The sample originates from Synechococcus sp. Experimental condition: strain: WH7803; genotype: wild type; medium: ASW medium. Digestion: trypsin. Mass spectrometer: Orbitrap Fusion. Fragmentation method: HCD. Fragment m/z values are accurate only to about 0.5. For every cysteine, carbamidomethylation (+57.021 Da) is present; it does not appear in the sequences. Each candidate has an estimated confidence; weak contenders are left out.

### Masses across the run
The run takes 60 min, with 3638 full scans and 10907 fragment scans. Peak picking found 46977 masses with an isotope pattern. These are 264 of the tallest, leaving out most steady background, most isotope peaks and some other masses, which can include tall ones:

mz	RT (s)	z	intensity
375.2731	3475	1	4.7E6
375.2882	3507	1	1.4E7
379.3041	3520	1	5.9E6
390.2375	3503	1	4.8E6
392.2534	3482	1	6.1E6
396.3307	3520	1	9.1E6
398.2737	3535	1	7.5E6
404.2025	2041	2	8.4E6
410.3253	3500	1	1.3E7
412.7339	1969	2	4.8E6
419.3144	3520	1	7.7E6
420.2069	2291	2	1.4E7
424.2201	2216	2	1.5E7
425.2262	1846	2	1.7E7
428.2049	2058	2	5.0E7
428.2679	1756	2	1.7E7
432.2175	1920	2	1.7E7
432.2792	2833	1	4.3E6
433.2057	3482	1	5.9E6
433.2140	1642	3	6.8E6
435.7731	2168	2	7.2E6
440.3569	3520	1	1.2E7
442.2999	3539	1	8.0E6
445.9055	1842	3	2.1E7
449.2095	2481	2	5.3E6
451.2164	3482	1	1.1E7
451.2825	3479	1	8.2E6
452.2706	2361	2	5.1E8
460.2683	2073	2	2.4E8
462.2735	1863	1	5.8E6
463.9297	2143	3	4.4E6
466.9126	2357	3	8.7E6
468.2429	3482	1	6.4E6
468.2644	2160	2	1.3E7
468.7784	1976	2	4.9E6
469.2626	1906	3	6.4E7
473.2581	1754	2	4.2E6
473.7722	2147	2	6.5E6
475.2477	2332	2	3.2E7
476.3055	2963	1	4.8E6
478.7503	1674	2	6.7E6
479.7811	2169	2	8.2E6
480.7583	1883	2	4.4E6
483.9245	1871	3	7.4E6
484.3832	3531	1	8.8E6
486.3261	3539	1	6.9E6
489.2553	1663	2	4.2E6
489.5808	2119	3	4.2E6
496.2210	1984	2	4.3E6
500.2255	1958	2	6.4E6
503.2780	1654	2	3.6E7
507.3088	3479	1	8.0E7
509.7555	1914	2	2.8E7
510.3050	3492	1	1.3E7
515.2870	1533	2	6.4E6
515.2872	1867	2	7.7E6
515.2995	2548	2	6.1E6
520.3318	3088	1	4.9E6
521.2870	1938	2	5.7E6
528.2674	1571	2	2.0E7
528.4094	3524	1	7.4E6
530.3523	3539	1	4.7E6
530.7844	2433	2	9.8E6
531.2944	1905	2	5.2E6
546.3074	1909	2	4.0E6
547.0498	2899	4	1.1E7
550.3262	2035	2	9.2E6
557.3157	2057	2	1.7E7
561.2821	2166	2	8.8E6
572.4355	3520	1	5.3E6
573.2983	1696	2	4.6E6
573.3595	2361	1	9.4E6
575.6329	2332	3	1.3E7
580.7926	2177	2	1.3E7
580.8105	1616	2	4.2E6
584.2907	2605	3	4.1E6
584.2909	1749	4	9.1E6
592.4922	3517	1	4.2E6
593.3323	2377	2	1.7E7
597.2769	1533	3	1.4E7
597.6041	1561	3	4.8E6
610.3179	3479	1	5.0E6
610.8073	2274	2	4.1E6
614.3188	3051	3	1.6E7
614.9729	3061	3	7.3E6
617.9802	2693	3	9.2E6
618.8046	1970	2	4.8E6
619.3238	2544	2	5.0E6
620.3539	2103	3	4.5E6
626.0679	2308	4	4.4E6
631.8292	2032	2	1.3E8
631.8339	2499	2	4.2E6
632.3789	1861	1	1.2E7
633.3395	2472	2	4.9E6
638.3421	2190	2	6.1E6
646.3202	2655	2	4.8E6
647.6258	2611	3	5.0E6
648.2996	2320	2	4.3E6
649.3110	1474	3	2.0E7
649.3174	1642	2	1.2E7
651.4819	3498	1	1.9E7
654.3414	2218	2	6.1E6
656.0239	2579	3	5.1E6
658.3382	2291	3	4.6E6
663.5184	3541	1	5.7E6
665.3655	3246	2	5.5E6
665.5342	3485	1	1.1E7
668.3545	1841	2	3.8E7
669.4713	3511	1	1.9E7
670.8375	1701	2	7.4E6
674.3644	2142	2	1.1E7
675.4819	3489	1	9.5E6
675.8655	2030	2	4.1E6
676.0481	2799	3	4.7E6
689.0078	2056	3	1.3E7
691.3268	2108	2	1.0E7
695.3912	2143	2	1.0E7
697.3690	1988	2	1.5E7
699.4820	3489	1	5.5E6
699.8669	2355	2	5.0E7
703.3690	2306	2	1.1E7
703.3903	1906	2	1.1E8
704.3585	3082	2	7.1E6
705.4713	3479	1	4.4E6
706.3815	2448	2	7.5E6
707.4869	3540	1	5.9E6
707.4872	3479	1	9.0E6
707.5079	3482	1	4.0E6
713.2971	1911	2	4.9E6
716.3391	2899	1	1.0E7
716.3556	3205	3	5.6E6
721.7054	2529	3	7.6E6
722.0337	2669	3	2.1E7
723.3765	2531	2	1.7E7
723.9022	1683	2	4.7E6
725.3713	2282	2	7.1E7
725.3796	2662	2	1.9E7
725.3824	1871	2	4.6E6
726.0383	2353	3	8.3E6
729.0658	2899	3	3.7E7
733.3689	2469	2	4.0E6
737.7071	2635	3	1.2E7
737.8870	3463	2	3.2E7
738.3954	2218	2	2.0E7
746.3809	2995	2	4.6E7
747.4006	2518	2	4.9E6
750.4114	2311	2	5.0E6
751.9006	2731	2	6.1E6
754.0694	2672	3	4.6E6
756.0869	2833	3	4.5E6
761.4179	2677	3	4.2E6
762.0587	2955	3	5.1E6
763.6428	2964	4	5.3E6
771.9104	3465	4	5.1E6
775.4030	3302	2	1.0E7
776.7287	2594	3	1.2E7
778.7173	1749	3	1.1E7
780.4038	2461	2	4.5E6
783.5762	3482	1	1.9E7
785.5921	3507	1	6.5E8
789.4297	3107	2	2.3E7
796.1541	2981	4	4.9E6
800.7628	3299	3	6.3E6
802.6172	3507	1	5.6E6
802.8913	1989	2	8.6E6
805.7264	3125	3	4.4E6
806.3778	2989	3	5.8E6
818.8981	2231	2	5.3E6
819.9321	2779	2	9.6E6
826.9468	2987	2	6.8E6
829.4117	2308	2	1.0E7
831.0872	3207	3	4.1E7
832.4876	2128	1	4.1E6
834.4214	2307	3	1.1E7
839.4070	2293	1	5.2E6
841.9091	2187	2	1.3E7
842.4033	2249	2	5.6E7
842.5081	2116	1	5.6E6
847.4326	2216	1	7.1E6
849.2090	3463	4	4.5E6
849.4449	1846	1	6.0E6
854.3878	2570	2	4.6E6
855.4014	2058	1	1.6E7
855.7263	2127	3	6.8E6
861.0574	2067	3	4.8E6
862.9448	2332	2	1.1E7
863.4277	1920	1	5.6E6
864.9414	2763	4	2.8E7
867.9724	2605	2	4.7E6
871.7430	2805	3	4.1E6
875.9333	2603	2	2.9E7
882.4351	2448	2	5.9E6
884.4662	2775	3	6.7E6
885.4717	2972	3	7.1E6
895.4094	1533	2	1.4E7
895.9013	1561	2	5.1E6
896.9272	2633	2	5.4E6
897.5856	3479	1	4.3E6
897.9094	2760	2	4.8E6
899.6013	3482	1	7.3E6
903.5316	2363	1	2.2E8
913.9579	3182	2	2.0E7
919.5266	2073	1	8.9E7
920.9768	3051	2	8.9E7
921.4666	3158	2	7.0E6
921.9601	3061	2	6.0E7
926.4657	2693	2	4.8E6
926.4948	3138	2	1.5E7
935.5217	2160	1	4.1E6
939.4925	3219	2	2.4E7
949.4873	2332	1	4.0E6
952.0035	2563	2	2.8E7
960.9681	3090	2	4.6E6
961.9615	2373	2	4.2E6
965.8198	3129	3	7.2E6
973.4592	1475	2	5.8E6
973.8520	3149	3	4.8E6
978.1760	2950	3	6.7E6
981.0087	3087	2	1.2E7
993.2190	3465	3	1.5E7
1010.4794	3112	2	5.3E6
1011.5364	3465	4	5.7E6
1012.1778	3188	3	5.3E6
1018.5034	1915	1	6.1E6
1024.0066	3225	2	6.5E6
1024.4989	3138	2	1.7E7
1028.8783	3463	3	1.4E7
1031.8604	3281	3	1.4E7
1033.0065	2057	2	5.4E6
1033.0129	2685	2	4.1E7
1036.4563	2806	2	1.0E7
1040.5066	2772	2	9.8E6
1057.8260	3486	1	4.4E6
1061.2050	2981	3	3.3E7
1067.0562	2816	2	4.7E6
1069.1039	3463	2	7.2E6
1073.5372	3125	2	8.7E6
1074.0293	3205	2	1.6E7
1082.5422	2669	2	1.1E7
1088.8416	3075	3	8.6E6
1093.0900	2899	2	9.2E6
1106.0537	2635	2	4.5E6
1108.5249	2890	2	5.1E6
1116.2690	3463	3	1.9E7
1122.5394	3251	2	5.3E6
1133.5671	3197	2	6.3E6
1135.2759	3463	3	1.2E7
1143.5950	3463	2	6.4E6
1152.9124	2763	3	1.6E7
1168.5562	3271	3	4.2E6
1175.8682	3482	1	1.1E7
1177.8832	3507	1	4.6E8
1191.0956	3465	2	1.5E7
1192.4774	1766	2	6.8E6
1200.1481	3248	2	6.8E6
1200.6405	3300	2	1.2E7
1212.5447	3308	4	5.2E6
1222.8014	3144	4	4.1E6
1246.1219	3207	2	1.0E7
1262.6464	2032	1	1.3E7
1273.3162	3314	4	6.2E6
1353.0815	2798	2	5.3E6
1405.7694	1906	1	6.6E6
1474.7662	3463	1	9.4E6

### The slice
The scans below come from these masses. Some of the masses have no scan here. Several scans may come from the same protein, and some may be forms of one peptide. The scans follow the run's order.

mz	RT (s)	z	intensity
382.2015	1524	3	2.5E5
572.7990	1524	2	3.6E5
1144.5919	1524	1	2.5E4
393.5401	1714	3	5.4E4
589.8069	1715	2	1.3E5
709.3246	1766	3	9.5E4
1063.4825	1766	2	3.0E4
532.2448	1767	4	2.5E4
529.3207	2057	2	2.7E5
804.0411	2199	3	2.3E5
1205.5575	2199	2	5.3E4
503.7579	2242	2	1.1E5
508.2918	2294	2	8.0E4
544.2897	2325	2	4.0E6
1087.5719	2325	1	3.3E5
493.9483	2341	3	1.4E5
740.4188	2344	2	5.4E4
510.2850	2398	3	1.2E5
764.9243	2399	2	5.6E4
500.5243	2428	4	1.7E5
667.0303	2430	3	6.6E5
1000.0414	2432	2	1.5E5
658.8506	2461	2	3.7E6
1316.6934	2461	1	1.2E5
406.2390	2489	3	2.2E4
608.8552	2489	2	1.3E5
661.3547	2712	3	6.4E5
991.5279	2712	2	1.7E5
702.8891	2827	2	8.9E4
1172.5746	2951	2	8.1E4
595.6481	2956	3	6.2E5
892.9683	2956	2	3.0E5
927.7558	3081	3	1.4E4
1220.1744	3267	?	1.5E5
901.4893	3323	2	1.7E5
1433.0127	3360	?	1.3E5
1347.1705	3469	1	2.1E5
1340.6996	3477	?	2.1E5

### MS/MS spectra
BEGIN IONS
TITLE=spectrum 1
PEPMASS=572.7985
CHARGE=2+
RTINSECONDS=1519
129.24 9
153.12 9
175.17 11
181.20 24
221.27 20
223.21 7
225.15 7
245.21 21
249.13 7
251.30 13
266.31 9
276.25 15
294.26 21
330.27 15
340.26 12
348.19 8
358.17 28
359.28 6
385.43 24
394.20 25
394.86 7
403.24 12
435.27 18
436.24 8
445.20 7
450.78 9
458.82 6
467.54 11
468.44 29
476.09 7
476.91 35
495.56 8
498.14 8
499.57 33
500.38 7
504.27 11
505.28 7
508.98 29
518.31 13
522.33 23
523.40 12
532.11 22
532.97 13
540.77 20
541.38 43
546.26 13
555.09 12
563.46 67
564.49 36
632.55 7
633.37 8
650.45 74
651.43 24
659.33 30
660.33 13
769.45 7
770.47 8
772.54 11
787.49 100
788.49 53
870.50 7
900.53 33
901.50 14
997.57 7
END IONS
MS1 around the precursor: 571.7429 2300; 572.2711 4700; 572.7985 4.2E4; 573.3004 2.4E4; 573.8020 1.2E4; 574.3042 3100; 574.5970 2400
Assignment: M[+15.9949]PLHSPYRK, 0.95
Interpreted peaks: 129.24 [y1-H2O]; 245.21 [b2]; 330.27 [a3]; 340.26 [b3-H2O]; 358.17 [b3]; 359.28 [b3 M+1]; 394.20 [y6 2+]; 450.78 [y7 2+]; 499.57 [y8 2+]; 563.46 [y4]; 632.55 [y5-H2O]; 633.37 [y5-NH3]; 650.45 [y5]; 651.43 [y5 M+1]; 769.45 [y6-H2O]; 770.47 [y6-NH3]; 787.49 [y6]; 788.49 [y6 M+1]; 900.53 [y7]; 901.50 [y7 M+1]; 997.57 [y8]

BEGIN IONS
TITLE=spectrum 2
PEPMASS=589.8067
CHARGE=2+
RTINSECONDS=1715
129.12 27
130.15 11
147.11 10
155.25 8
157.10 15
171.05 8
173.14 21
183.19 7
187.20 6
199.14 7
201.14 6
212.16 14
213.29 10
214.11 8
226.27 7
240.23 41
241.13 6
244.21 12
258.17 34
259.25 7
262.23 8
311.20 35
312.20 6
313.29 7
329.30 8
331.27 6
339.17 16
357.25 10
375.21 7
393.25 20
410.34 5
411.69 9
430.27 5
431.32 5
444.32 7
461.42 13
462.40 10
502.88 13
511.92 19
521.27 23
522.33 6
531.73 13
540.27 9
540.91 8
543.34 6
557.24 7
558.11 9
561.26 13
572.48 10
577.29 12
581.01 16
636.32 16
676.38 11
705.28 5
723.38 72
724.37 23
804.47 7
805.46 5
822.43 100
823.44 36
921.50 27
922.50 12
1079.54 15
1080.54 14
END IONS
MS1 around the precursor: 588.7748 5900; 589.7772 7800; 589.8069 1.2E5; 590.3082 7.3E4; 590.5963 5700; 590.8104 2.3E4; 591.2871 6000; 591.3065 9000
Assignment: VGTVVSDKMDK, 0.99
From: Small ribosomal subunit protein uS17 (rpsQ, A0A2P7EI51, Synechococcus lacustris)
Interpreted peaks: 129.12 [a2 or y1-H2O]; 147.11 [y1]; 157.10 [b2]; 240.23 [b3-H2O]; 244.21 [y2-H2O]; 258.17 [b3]; 262.23 [y2]; 329.30 [a4]; 339.17 [b4-H2O]; 357.25 [b4]; 375.21 [y3-H2O]; 393.25 [y3]; 411.69 [y7 2+]; 461.42 [y8 2+]; 511.92 [y9 2+]; 521.27 [y4]; 522.33 [y4 M+1]; 540.27 [y10 2+]; 543.34 [b6]; 581.01 [precursor-H2O 2+]; 636.32 [y5]; 705.28 [y6-H2O]; 723.38 [y6]; 724.37 [y6 M+1]; 804.47 [y7-H2O]; 822.43 [y7]; 823.44 [y7 M+1]; 921.50 [y8]; 922.50 [y8 M+1]; 1079.54 [y10]

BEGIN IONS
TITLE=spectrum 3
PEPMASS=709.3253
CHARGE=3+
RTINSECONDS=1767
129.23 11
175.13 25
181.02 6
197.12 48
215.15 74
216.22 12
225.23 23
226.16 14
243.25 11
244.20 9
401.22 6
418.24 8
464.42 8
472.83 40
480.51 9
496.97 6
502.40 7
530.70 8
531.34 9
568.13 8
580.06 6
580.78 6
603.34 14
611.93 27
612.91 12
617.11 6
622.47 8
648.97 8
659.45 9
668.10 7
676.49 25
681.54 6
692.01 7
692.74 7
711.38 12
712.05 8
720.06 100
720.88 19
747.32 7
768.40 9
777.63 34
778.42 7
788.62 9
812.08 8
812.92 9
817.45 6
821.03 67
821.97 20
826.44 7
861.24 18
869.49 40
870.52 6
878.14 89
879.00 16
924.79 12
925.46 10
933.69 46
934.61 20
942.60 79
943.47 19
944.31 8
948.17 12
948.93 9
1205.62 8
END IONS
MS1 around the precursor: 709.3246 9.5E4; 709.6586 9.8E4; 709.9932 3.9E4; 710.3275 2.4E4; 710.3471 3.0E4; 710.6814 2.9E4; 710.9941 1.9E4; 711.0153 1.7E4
Assignment: ELENSDSEYDREKLNER, 0.99
Interpreted peaks: 175.13 [y1]; 215.15 [a2]; 225.23 [b2-H2O]; 243.25 [b2]; 401.22 [y3-NH3]; 418.24 [y3]; 472.83 [y7 2+]; 480.51 [y11 3+]; 531.34 [y4]; 611.93 [y9 2+]; 659.45 [y5]; 676.49 [y10 2+]; 720.06 [y11 2+]; 747.32 [a7]; 768.40 [y12-H2O 2+]; 777.63 [y12 2+]; 788.62 [y6]; 812.08 [y13-H2O 2+]; 821.03 [y13 2+]; 878.14 [y14 2+]; 942.60 [y15 2+]; 1205.62 [y9-NH3]

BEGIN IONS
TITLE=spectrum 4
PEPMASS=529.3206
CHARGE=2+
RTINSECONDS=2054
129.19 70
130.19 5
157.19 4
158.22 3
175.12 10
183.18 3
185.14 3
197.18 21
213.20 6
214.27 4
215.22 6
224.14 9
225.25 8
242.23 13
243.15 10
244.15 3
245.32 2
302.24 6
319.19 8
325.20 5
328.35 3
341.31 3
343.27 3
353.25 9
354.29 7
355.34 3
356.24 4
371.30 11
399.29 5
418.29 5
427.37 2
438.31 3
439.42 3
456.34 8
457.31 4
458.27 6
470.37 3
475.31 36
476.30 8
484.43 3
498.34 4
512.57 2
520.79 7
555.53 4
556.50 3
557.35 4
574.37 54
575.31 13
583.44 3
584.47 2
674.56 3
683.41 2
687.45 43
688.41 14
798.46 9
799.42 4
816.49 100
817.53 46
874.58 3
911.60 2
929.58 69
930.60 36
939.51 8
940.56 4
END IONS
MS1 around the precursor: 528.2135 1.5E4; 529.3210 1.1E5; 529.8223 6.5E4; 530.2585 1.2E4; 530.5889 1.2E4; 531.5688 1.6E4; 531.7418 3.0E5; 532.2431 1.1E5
Assignment: KLEIVGVGSR, 0.99
Interpreted peaks: 157.19 [y1-H2O]; 175.12 [y1]; 224.14 [b2-H2O]; 242.23 [b2]; 302.24 [y3-NH3]; 319.19 [y3]; 343.27 [a3]; 353.25 [b3-H2O]; 371.30 [b3]; 418.29 [y4]; 458.27 [y5-NH3]; 475.31 [y5]; 476.30 [y5 M+1]; 484.43 [b4]; 557.35 [y6-NH3]; 574.37 [y6]; 575.31 [y6 M+1]; 583.44 [b5]; 687.45 [y7]; 688.41 [y7 M+1]; 798.46 [y8-H2O]; 816.49 [y8]; 817.53 [y8 M+1]; 911.60 [y9-H2O]; 929.58 [y9]; 930.60 [y9 M+1]

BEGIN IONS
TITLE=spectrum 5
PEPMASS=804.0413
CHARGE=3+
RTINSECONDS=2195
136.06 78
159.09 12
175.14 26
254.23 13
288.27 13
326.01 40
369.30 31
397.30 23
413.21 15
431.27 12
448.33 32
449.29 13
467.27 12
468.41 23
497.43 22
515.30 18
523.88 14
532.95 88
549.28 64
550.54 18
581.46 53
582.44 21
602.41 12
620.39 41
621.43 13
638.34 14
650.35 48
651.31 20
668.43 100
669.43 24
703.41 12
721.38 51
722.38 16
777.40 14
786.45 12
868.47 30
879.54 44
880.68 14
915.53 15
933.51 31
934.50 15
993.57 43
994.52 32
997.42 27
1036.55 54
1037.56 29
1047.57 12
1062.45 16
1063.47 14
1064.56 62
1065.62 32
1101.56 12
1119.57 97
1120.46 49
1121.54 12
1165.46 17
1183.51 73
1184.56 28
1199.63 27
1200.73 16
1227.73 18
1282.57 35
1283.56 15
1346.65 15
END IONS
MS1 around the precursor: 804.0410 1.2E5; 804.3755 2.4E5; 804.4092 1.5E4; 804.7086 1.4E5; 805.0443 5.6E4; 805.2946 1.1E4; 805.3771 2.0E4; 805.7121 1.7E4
Assignment: RPDVISPGGNAYGEEM[+15.9949]TATCLR, 0.99
Interpreted peaks: 136.06 [Imm-Y]; 175.14 [y1]; 254.23 [b2]; 288.27 [y2]; 369.30 [b3]; 431.27 [y3-NH3]; 448.33 [y3]; 449.29 [y3 M+1]; 468.41 [b4]; 497.43 [b10 2+]; 523.88 [b11-H2O 2+]; 532.95 [b11 2+]; 549.28 [y4]; 581.46 [b5]; 582.44 [b5 M+1]; 602.41 [y5-H2O]; 620.39 [y5]; 621.43 [y5 M+1]; 668.43 [b6]; 669.43 [b6 M+1]; 703.41 [y6-H2O]; 721.38 [y6]; 722.38 [y6 M+1]; 868.47 [y7]; 879.54 [b9]; 880.68 [b9 M+1]; 915.53 [y17 2+]; 993.57 [b10]; 994.52 [b10 M+1]; 997.42 [y8]; 1047.57 [b11-NH3]; 1062.45 [b20 2+]; 1064.56 [b11]; 1065.62 [b11 M+1]; 1165.46 [y10-H2O]; 1183.51 [y10]; 1184.56 [y10 M+1]; 1227.73 [b12]; 1346.65 [y11]

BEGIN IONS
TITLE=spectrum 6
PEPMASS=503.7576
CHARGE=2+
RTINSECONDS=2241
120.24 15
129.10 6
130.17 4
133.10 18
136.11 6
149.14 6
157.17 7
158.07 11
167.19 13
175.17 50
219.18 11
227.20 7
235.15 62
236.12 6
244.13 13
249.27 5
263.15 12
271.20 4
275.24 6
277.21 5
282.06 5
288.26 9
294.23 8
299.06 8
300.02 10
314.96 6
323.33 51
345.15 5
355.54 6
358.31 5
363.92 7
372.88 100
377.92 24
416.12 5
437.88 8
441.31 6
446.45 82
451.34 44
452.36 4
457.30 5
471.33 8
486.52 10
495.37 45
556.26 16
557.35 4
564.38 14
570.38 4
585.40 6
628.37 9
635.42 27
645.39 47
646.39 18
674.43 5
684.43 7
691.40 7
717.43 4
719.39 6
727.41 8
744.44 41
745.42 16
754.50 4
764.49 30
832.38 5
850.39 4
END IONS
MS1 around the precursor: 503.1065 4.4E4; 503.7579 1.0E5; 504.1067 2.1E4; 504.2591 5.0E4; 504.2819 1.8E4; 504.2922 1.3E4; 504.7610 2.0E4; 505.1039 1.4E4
Assignment: not identified

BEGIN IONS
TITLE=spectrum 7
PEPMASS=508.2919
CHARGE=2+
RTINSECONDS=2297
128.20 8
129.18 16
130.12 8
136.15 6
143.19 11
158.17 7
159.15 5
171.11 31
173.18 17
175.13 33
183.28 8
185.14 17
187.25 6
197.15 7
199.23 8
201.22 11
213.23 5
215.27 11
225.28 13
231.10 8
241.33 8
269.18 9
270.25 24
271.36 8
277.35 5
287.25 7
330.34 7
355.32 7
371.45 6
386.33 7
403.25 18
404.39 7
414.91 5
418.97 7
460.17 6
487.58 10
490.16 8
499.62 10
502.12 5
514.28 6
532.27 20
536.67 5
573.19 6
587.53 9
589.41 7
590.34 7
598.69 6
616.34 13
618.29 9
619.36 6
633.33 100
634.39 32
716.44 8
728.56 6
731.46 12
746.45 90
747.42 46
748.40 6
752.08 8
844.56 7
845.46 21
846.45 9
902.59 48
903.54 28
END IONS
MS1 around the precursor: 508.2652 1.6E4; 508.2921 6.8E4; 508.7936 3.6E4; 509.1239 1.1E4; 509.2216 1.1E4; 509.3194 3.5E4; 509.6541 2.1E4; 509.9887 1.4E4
Assignment: LGVITEVER, 0.99
Interpreted peaks: 143.19 [a2]; 158.17 [y1-NH3]; 171.11 [b2]; 175.13 [y1]; 270.25 [b3]; 355.32 [a4]; 403.25 [y3]; 499.62 [precursor-H2O 2+]; 514.28 [y4-H2O]; 532.27 [y4]; 616.34 [y5-NH3]; 633.33 [y5]; 634.39 [y5 M+1]; 746.45 [y6]; 747.42 [y6 M+1]; 845.46 [y7]; 846.45 [y7 M+1]; 902.59 [y8]; 903.54 [y8 M+1]

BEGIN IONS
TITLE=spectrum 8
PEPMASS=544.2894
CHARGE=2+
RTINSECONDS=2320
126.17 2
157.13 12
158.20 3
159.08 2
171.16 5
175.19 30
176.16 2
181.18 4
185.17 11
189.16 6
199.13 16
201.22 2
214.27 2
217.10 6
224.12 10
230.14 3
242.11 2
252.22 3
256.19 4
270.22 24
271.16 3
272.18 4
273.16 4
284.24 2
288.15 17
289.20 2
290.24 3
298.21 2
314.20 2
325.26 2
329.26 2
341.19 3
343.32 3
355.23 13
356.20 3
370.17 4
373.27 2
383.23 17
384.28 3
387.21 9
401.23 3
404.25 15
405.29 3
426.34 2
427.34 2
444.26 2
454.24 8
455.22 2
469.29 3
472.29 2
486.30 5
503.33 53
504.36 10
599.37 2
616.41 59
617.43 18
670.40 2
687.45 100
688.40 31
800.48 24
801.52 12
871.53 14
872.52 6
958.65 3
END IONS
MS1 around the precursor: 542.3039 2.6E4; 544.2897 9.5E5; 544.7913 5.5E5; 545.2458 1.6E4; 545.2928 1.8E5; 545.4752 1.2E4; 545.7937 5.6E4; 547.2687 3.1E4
Assignment: ESALAIVNDR, 0.99
Interpreted peaks: 157.13 [y1-H2O]; 175.19 [y1]; 189.16 [a2]; 199.13 [b2-H2O]; 217.10 [b2]; 270.22 [b3-H2O]; 272.18 [y2-H2O]; 288.15 [b3]; 290.24 [y2]; 373.27 [a4]; 383.23 [b4-H2O]; 387.21 [y3-NH3]; 401.23 [b4]; 404.25 [y3]; 405.29 [y3 M+1]; 454.24 [b5-H2O]; 472.29 [b5]; 486.30 [y4-NH3]; 503.33 [y4]; 504.36 [y4 M+1]; 599.37 [y5-NH3]; 616.41 [y5]; 617.43 [y5 M+1]; 670.40 [y6-NH3]; 687.45 [y6]; 688.40 [y6 M+1]; 800.48 [y7]; 801.52 [y7 M+1]; 871.53 [y8]; 872.52 [y8 M+1]; 958.65 [y9]

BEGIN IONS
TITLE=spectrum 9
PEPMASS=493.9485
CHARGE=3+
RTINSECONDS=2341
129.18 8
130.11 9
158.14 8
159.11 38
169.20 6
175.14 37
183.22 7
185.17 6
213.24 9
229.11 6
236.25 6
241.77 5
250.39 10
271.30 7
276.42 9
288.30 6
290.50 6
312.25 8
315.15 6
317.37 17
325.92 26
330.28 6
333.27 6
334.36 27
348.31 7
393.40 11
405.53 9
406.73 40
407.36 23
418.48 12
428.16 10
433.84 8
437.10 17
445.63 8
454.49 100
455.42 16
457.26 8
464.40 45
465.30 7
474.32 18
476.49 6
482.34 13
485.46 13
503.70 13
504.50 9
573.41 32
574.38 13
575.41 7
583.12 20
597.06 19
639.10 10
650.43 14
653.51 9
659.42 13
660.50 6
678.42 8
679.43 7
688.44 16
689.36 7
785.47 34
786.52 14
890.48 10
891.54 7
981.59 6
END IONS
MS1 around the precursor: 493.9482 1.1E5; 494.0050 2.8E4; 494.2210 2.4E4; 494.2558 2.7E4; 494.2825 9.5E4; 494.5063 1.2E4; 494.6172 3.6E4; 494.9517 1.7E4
Assignment: WRRPVPDVWLR, 0.99
Interpreted peaks: 158.14 [y1-NH3]; 159.11 [Imm-W]; 175.14 [y1]; 250.39 [b3 2+]; 271.30 [y2-NH3]; 288.30 [y2]; 315.15 [a2]; 348.31 [b5 2+]; 393.40 [y6 2+]; 433.84 [y7-H2O 2+]; 454.49 [b7 2+]; 457.26 [y3-NH3]; 474.32 [y3]; 482.34 [b3-NH3 or y8-H2O 2+]; 503.70 [b8 2+]; 573.41 [y4]; 574.38 [y4 M+1]; 597.06 [b9 2+]; 653.51 [b10 2+]; 678.42 [b5-NH3]; 688.44 [y5]; 689.36 [y5 M+1]; 785.47 [y6]; 786.52 [y6 M+1]; 890.48 [b7-NH3]; 891.54 [b7-NH3 M+1]; 981.59 [y8]

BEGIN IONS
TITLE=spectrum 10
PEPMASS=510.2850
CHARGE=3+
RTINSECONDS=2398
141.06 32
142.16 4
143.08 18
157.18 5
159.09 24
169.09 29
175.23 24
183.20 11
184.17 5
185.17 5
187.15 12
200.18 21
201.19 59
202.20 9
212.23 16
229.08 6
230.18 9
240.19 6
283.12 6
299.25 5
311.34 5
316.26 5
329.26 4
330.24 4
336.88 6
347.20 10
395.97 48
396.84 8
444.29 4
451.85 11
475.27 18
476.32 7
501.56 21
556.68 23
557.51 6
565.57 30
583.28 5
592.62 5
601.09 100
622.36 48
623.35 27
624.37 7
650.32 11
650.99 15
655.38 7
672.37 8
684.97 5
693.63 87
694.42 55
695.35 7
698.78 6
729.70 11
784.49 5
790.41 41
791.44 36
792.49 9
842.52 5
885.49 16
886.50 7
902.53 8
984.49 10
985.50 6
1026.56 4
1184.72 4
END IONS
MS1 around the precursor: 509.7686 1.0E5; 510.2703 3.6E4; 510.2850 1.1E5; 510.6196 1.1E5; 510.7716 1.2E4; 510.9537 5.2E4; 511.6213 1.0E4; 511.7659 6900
Assignment: AASVAQVTEVLRER, 0.99
Interpreted peaks: 143.08 [b2]; 157.18 [y1-H2O]; 175.23 [y1]; 212.23 [b3-H2O]; 230.18 [b3]; 329.26 [b4]; 336.88 [y5 2+]; 451.85 [y7 2+]; 501.56 [y8 2+]; 565.57 [y9 2+]; 601.09 [y10 2+]; 650.32 [y11 2+]; 655.38 [y5-NH3]; 672.37 [y5]; 684.97 [y12-H2O 2+]; 693.63 [y12 2+]; 729.70 [y13 2+]; 784.49 [y6-NH3]; 885.49 [y7-NH3]; 886.50 [y7-NH3 M+1]; 902.53 [y7]; 984.49 [y8-NH3]; 985.50 [y8-NH3 M+1]

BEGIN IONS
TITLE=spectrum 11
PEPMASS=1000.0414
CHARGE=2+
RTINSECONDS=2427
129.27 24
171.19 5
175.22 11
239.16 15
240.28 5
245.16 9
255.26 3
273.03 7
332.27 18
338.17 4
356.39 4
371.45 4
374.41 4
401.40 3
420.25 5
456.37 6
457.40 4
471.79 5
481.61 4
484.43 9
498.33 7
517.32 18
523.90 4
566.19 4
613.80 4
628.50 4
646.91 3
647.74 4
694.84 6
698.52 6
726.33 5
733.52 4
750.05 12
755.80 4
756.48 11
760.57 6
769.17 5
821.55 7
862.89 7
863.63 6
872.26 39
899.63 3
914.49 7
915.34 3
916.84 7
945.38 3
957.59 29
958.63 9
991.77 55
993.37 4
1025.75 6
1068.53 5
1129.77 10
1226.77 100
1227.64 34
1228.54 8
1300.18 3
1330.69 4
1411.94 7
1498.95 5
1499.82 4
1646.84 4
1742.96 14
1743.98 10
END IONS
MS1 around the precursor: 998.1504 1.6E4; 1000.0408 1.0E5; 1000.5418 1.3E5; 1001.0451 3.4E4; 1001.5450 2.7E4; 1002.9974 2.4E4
Assignment: QKPFSGKPGDCVSLPLLR, 0.99
Interpreted peaks: 175.22 [y1]; 239.16 [b2-H2O]; 401.40 [y3]; 484.43 [b4-NH3]; 498.33 [y4]; 628.50 [b6-NH3]; 698.52 [y6]; 750.05 [y14 2+]; 756.48 [b7-NH3]; 872.26 [y16 2+]; 899.63 [a9]; 957.59 [y8]; 958.63 [y8 M+1]; 1025.75 [b10-NH3]; 1129.77 [y10]; 1226.77 [y11]; 1227.64 [y11 M+1]; 1411.94 [y13]; 1498.95 [y14]; 1499.82 [y14 M+1]; 1742.96 [y16]; 1743.98 [y16 M+1]

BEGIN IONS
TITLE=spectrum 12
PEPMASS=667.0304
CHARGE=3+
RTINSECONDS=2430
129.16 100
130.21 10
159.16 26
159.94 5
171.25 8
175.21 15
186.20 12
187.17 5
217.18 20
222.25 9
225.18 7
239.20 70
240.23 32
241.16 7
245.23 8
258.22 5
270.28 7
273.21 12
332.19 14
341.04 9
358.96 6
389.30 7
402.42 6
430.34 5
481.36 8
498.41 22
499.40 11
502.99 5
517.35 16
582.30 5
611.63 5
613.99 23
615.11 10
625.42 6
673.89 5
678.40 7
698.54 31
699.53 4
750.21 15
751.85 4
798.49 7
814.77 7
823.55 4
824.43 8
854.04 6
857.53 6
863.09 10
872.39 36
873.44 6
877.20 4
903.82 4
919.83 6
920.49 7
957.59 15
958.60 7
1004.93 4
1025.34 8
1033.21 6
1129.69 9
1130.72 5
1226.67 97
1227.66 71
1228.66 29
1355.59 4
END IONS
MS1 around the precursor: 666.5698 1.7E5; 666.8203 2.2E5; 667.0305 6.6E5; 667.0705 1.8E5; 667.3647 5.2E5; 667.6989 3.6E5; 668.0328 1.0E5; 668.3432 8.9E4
The same neutral mass as scan 11, at another charge and at about the same time. Shared peaks include scan 11's y1, y4, y6, y8, y10, y11, y14 2+ and y16 2+.
Assignment: QKPFSGKPGDCVSLPLLR, 0.99
Interpreted peaks: 129.16 [b2 2+]; 175.21 [y1]; 239.20 [b2-H2O]; 270.28 [y2-H2O]; 481.36 [y4-NH3]; 498.41 [y4]; 611.63 [y5]; 613.99 [y11 2+]; 698.54 [y6]; 699.53 [y6 M+1]; 750.21 [y14 2+]; 823.55 [y15 2+]; 863.09 [y16-H2O 2+]; 872.39 [y16 2+]; 957.59 [y8]; 958.60 [y8 M+1]; 1129.69 [y10]; 1130.72 [y10 M+1]; 1226.67 [y11]; 1227.66 [y11 M+1]

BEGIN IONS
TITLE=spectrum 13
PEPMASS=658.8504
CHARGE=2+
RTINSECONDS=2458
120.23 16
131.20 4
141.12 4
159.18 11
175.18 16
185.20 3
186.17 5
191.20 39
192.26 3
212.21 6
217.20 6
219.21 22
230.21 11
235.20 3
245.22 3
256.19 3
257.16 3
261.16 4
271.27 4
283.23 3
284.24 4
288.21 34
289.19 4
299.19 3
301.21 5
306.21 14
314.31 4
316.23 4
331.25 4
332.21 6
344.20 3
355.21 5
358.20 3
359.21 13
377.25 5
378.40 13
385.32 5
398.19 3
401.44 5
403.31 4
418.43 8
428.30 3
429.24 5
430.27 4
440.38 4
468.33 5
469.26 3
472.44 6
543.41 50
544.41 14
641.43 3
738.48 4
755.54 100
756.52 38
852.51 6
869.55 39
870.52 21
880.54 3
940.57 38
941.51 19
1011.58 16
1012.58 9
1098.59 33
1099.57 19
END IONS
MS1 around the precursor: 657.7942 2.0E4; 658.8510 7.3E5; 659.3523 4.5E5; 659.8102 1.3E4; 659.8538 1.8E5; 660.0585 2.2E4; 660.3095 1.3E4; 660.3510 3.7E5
Assignment: AFSAANPDAALIR, 0.99
Interpreted peaks: 120.23 [Imm-F]; 175.18 [y1]; 191.20 [a2]; 219.21 [b2]; 271.27 [y2-NH3]; 288.21 [y2]; 306.21 [b3]; 359.21 [b4-H2O]; 377.25 [b4]; 378.40 [y7 2+]; 401.44 [y3]; 472.44 [y4]; 543.41 [y5]; 544.41 [y5 M+1]; 738.48 [y7-NH3]; 755.54 [y7]; 756.52 [y7 M+1]; 852.51 [y8-NH3]; 869.55 [y8]; 870.52 [y8 M+1]; 940.57 [y9]; 941.51 [y9 M+1]; 1011.58 [y10]; 1012.58 [y10 M+1]; 1098.59 [y11]; 1099.57 [y11 M+1]

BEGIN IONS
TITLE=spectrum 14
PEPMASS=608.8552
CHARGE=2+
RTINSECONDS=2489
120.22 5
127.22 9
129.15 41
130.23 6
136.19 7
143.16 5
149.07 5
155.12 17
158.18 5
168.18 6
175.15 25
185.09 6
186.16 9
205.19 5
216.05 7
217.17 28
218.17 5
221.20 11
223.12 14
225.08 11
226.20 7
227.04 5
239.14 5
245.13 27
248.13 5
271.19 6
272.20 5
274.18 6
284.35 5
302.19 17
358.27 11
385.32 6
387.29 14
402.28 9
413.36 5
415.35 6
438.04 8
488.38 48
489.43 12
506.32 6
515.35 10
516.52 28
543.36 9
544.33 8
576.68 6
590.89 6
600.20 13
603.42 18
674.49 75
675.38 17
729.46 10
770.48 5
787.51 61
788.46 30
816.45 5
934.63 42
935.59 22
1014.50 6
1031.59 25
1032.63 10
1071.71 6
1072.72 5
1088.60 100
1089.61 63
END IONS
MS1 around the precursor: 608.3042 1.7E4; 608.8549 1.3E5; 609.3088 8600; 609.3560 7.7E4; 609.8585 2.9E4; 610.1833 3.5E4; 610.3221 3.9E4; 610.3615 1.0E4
Assignment: KGPFIADSLLR, 0.99
Interpreted peaks: 120.22 [Imm-F]; 168.18 [b2-H2O]; 175.15 [y1]; 186.16 [b2]; 271.19 [y2-NH3]; 302.19 [y5 2+]; 385.32 [y7-H2O 2+]; 402.28 [a4]; 413.36 [b4-NH3]; 488.38 [y4]; 489.43 [y4 M+1]; 515.35 [a5]; 516.52 [y9 2+]; 543.36 [b5]; 600.20 [precursor-H2O 2+]; 603.42 [y5]; 674.49 [y6]; 675.38 [y6 M+1]; 729.46 [b7]; 770.48 [y7-NH3]; 787.51 [y7]; 788.46 [y7 M+1]; 816.45 [b8]; 934.63 [y8]; 935.59 [y8 M+1]; 1031.59 [y9]; 1032.63 [y9 M+1]; 1071.71 [y10-NH3]; 1088.60 [y10]; 1089.61 [y10 M+1]

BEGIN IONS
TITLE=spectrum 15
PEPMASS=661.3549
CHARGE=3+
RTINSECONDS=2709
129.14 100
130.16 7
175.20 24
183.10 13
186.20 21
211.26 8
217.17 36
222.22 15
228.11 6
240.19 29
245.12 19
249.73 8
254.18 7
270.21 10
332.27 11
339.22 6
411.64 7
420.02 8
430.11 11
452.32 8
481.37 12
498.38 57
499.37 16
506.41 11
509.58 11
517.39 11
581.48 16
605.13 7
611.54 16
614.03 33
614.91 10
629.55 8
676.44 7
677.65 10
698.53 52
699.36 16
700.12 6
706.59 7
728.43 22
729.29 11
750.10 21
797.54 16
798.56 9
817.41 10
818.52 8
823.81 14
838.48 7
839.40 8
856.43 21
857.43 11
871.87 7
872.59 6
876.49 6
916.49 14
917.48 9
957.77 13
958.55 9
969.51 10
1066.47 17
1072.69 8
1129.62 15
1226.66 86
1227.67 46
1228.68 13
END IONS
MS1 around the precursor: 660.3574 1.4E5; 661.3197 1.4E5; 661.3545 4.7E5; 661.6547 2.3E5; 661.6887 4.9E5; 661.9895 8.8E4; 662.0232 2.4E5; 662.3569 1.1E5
Against scan 11, the neutral mass is about 17.03 Da lighter. Recurring here: scan 11's y1, y4, y6, y10, y11, y14 2+ and y16 2+.
Assignment: [-17.0265]-QKPFSGKPGDCVSLPLLR, 0.99
Interpreted peaks: 175.20 [y1]; 222.22 [b2-H2O]; 240.19 [b2]; 249.73 [y4 2+]; 270.21 [y2-H2O]; 481.37 [y4-NH3]; 498.38 [y4]; 499.37 [y4 M+1]; 611.54 [y5]; 614.03 [y11 2+]; 698.53 [y6]; 699.36 [y6 M+1]; 706.59 [y13 2+]; 728.43 [a7]; 750.10 [y14 2+]; 797.54 [y7]; 798.56 [y7 M+1]; 823.81 [y15 2+]; 871.87 [y16 2+]; 1072.69 [y9]; 1129.62 [y10]; 1226.66 [y11]; 1227.67 [y11 M+1]

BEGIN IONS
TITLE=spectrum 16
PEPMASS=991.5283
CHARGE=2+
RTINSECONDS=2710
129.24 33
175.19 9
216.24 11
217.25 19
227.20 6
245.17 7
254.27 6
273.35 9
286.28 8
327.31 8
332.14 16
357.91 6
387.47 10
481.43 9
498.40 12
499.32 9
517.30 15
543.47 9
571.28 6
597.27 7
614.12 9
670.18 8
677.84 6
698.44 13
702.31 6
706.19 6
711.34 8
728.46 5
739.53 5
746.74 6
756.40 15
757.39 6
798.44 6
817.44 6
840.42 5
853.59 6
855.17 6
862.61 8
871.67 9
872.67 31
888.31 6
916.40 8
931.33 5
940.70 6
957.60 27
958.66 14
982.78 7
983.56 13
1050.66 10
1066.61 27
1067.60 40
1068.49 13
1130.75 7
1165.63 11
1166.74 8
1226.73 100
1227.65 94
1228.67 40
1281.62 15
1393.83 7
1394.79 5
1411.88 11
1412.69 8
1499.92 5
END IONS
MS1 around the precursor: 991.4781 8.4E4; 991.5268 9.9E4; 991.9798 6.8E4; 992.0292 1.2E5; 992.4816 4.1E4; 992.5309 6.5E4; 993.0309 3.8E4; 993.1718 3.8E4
Same neutral mass as scan 15, at another charge and at about the same time. The peaks in common include scan 15's y1, y4, y6, y11 and y11 2+.
Assignment: [-17.0265]-QKPFSGKPGDCVSLPLLR, 0.99
Interpreted peaks: 175.19 [y1]; 481.43 [y4-NH3]; 498.40 [y4]; 543.47 [a5]; 571.28 [b5]; 614.12 [y11 2+]; 698.44 [y6]; 728.46 [a7]; 739.53 [b7-NH3]; 756.40 [b7]; 757.39 [b7 M+1]; 853.59 [b8]; 940.70 [y8-NH3]; 957.60 [y8]; 958.66 [y8 M+1]; 982.78 [precursor-H2O 2+]; 1226.73 [y11]; 1227.65 [y11 M+1]; 1393.83 [y13-H2O]; 1411.88 [y13]; 1412.69 [y13 M+1]

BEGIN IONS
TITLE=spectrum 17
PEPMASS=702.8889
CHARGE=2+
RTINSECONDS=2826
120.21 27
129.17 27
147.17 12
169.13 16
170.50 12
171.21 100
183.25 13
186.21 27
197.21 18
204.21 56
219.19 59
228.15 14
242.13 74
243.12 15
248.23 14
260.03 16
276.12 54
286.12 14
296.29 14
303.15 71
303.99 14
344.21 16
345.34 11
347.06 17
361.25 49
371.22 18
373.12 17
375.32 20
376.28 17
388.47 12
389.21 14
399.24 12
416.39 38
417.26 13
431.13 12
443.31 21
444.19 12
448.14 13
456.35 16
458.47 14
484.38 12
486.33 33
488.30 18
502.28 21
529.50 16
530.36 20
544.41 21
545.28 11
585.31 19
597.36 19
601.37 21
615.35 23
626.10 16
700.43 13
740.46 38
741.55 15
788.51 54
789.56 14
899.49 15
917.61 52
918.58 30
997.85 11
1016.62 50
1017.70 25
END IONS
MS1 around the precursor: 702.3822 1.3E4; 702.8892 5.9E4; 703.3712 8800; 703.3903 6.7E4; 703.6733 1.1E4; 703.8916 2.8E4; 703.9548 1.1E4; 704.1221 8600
Assignment: IGAFVESGDILVGK, 0.99
From: DNA-directed RNA polymerase subunit beta (rpoB, A0A2P7EFP6, Synechococcus lacustris)
Interpreted peaks: 120.21 [Imm-F]; 129.17 [y1-H2O]; 147.17 [y1]; 171.21 [b2]; 186.21 [y2-H2O]; 204.21 [y2]; 242.13 [b3]; 303.15 [y3]; 361.25 [a4]; 371.22 [b4-H2O]; 389.21 [b4]; 416.39 [y4]; 417.26 [y4 M+1]; 488.30 [b5]; 529.50 [y5]; 788.51 [y8]; 789.56 [y8 M+1]; 917.61 [y9]; 918.58 [y9 M+1]; 1016.62 [y10]; 1017.70 [y10 M+1]

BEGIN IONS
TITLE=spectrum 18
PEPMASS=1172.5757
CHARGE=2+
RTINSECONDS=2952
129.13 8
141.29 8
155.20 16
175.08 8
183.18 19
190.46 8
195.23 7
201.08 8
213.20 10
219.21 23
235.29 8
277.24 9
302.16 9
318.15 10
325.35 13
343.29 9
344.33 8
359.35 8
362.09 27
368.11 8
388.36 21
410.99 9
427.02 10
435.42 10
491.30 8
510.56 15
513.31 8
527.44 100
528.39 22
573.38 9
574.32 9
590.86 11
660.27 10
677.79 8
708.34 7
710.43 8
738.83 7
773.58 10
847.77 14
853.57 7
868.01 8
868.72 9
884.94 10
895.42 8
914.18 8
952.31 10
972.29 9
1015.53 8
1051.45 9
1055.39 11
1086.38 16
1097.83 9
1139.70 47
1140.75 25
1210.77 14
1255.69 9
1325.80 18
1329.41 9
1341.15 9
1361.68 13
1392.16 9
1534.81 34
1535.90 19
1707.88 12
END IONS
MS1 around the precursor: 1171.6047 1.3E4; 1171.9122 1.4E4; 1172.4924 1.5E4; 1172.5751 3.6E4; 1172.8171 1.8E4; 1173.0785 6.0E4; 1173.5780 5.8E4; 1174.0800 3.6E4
Assignment: M[+15.9949]VDFETAPINAPLAESDPAIAR, 0.90
Interpreted peaks: 175.08 [y1]; 219.21 [a2]; 359.35 [y3]; 362.09 [b3]; 491.30 [b4-H2O]; 527.44 [y5]; 528.39 [y5 M+1]; 710.43 [y14-H2O 2+]; 1139.70 [y11]; 1140.75 [y11 M+1]; 1210.77 [y12]; 1534.81 [y15]; 1535.90 [y15 M+1]

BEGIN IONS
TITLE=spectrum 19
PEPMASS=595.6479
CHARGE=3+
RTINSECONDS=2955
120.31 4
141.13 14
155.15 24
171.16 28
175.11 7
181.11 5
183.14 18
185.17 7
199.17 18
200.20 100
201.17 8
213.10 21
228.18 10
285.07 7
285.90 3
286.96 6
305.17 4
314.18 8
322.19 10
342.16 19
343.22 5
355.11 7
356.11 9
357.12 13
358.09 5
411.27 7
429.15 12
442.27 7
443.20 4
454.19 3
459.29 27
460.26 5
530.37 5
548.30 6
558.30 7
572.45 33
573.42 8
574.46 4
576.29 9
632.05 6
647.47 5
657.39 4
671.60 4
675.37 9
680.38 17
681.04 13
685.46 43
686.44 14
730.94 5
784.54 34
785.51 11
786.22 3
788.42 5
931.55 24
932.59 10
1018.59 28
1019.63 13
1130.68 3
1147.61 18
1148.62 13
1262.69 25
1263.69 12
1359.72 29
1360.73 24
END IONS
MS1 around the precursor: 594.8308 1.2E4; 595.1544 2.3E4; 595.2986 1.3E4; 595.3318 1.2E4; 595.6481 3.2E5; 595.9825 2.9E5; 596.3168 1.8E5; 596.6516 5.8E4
Assignment: NIPTPDESFVIIHFR, 0.99
Interpreted peaks: 175.11 [y1]; 200.20 [a2]; 228.18 [b2]; 305.17 [y2-NH3]; 322.19 [y2]; 442.27 [y3-NH3]; 459.29 [y3]; 460.26 [y3 M+1]; 572.45 [y4]; 573.42 [y4 M+1]; 632.05 [y10 2+]; 680.38 [y11 2+]; 685.46 [y5]; 686.44 [y5 M+1]; 730.94 [y12 2+]; 784.54 [y6]; 785.51 [y6 M+1]; 931.55 [y7]; 932.59 [y7 M+1]; 1018.59 [y8]; 1019.63 [y8 M+1]; 1130.68 [y9-NH3]; 1147.61 [y9]; 1148.62 [y9 M+1]; 1262.69 [y10]; 1263.69 [y10 M+1]; 1359.72 [y11]; 1360.73 [y11 M+1]

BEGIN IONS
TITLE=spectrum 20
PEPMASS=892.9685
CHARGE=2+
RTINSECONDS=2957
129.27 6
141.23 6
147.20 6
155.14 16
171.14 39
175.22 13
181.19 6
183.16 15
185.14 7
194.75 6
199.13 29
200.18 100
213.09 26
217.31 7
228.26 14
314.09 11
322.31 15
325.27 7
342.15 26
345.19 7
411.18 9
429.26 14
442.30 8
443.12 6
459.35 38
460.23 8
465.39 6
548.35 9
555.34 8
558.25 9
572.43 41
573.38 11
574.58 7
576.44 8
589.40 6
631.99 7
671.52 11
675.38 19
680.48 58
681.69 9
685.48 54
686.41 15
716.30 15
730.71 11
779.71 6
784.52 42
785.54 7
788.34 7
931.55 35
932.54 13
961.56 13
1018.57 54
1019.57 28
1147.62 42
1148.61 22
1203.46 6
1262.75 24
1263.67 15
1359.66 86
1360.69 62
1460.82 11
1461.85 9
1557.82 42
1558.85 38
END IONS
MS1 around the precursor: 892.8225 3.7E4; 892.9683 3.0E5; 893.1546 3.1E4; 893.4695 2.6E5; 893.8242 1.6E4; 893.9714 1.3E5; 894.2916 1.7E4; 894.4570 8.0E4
Same neutral mass as scan 19, at another charge and at about the same time. The peaks in common include scan 19's y6, y7, y8, y9, y10, y10 2+, y11 and y11 2+.
Assignment: NIPTPDESFVIIHFR, 0.99
Interpreted peaks: 175.22 [y1]; 200.18 [a2]; 228.26 [b2]; 322.31 [y2]; 325.27 [b3]; 442.30 [y3-NH3]; 459.35 [y3]; 460.23 [y3 M+1]; 555.34 [y4-NH3]; 572.43 [y4]; 573.38 [y4 M+1]; 631.99 [y10 2+]; 671.52 [y11-H2O 2+]; 680.48 [y11 2+]; 685.48 [y5]; 686.41 [y5 M+1]; 779.71 [y13 2+]; 784.52 [y6]; 785.54 [y6 M+1]; 931.55 [y7]; 932.54 [y7 M+1]; 1018.57 [y8]; 1019.57 [y8 M+1]; 1147.62 [y9]; 1148.61 [y9 M+1]; 1262.75 [y10]; 1263.67 [y10 M+1]; 1359.66 [y11]; 1360.69 [y11 M+1]; 1460.82 [y12]; 1461.85 [y12 M+1]; 1557.82 [y13]; 1558.85 [y13 M+1]

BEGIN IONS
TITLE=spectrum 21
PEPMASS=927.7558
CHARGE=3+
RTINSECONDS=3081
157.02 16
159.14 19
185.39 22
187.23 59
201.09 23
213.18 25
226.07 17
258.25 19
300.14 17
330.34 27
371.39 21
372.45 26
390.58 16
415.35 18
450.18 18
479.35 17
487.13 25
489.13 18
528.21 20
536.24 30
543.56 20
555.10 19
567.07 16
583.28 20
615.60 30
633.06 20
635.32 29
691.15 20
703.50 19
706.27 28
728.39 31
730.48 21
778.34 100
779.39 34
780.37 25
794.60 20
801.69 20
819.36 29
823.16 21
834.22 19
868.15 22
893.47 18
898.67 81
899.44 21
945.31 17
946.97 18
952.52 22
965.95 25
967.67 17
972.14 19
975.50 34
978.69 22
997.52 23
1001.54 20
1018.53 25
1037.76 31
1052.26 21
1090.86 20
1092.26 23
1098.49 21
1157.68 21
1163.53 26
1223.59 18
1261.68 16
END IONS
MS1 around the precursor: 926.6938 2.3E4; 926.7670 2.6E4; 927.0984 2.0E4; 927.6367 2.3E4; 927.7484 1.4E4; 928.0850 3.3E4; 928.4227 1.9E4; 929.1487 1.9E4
Assignment: EVIADAIETACNGQSMDGVIAVGGCDK isolated at M+1, 0.45; else EVIADAIETACNGQSMDGVLAVGGCDK isolated at M+1, 0.45
Leucine and isoleucine cannot be told apart here.
Interpreted peaks under the best match: 201.09 [a2]; 479.35 [y4]; 528.21 [b5]; 536.24 [y5]; 635.32 [y6]; 706.27 [y7]; 819.36 [y8]; 975.50 [y10]; 1037.76 [b20 2+]

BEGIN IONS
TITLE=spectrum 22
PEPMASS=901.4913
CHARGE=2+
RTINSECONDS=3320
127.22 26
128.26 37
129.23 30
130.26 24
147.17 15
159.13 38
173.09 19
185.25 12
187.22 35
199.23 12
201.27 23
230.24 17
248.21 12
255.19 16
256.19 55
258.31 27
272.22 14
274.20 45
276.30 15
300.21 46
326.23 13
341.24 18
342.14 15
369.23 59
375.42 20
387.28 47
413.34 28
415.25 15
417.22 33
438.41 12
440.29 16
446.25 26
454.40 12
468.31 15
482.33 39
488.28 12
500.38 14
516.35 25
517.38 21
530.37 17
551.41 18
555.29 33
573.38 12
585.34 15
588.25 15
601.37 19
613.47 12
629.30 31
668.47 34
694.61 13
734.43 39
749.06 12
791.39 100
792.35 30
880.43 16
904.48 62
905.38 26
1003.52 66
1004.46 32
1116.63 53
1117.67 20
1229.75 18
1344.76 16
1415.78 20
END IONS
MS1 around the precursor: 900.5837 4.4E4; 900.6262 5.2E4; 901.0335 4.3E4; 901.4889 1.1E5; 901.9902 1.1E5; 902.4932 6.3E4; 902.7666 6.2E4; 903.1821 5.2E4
Assignment: SVSIADLIVLGGCAAVEK, 0.99
Interpreted peaks: 147.17 [y1]; 159.13 [a2]; 187.22 [b2]; 256.19 [b3-H2O]; 274.20 [b3]; 276.30 [y2]; 369.23 [b4-H2O]; 387.28 [b4]; 440.29 [b5-H2O]; 446.25 [y4]; 500.38 [y5-NH3]; 555.29 [b6-H2O]; 573.38 [b6]; 668.47 [b7-H2O]; 734.43 [y7]; 791.39 [y8]; 792.35 [y8 M+1]; 904.48 [y9]; 905.38 [y9 M+1]; 1003.52 [y10]; 1004.46 [y10 M+1]; 1116.63 [y11]; 1117.67 [y11 M+1]; 1229.75 [y12]; 1344.76 [y13]; 1415.78 [y14]

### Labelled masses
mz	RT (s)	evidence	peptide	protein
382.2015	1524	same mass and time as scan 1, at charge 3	M[+15.9949]PLHSPYRK	-
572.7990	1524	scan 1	M[+15.9949]PLHSPYRK	-
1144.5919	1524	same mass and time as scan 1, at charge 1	M[+15.9949]PLHSPYRK	-
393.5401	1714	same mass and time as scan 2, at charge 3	VGTVVSDKMDK	rpsQ
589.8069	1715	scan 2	VGTVVSDKMDK	rpsQ
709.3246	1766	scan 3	ELENSDSEYDREKLNER	-
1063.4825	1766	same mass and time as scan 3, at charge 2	ELENSDSEYDREKLNER	-
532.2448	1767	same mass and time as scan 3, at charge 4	ELENSDSEYDREKLNER	-
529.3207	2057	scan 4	KLEIVGVGSR	-
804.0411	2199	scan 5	RPDVISPGGNAYGEEM[+15.9949]TATCLR	-
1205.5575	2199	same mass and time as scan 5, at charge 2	RPDVISPGGNAYGEEM[+15.9949]TATCLR	-
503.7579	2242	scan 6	unknown	-
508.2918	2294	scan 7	LGVITEVER	-
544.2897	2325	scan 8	ESALAIVNDR	-
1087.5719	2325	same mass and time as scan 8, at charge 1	ESALAIVNDR	-
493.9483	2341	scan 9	WRRPVPDVWLR	-
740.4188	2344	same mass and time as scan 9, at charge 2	WRRPVPDVWLR	-
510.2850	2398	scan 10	AASVAQVTEVLRER	-
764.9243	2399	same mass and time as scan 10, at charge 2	AASVAQVTEVLRER	-
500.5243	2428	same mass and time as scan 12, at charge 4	QKPFSGKPGDCVSLPLLR	-
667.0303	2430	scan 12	QKPFSGKPGDCVSLPLLR	-
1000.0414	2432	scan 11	QKPFSGKPGDCVSLPLLR	-
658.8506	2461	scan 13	AFSAANPDAALIR	-
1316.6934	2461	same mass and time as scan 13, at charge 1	AFSAANPDAALIR	-
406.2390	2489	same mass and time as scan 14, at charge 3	KGPFIADSLLR	-
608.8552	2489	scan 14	KGPFIADSLLR	-
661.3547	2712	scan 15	[-17.0265]-QKPFSGKPGDCVSLPLLR	-
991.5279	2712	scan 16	[-17.0265]-QKPFSGKPGDCVSLPLLR	-
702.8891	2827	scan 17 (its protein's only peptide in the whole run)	IGAFVESGDILVGK	rpoB (rests on one peptide)
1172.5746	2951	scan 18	M[+15.9949]VDFETAPINAPLAESDPAIAR	-
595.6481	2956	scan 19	NIPTPDESFVIIHFR	-
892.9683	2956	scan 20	NIPTPDESFVIIHFR	-
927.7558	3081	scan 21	EVIADAIETACNGQSMDGVIAVGGCDK isolated at M+1 (I or L uncertain)	-
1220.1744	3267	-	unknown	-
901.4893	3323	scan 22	SVSIADLIVLGGCAAVEK	-
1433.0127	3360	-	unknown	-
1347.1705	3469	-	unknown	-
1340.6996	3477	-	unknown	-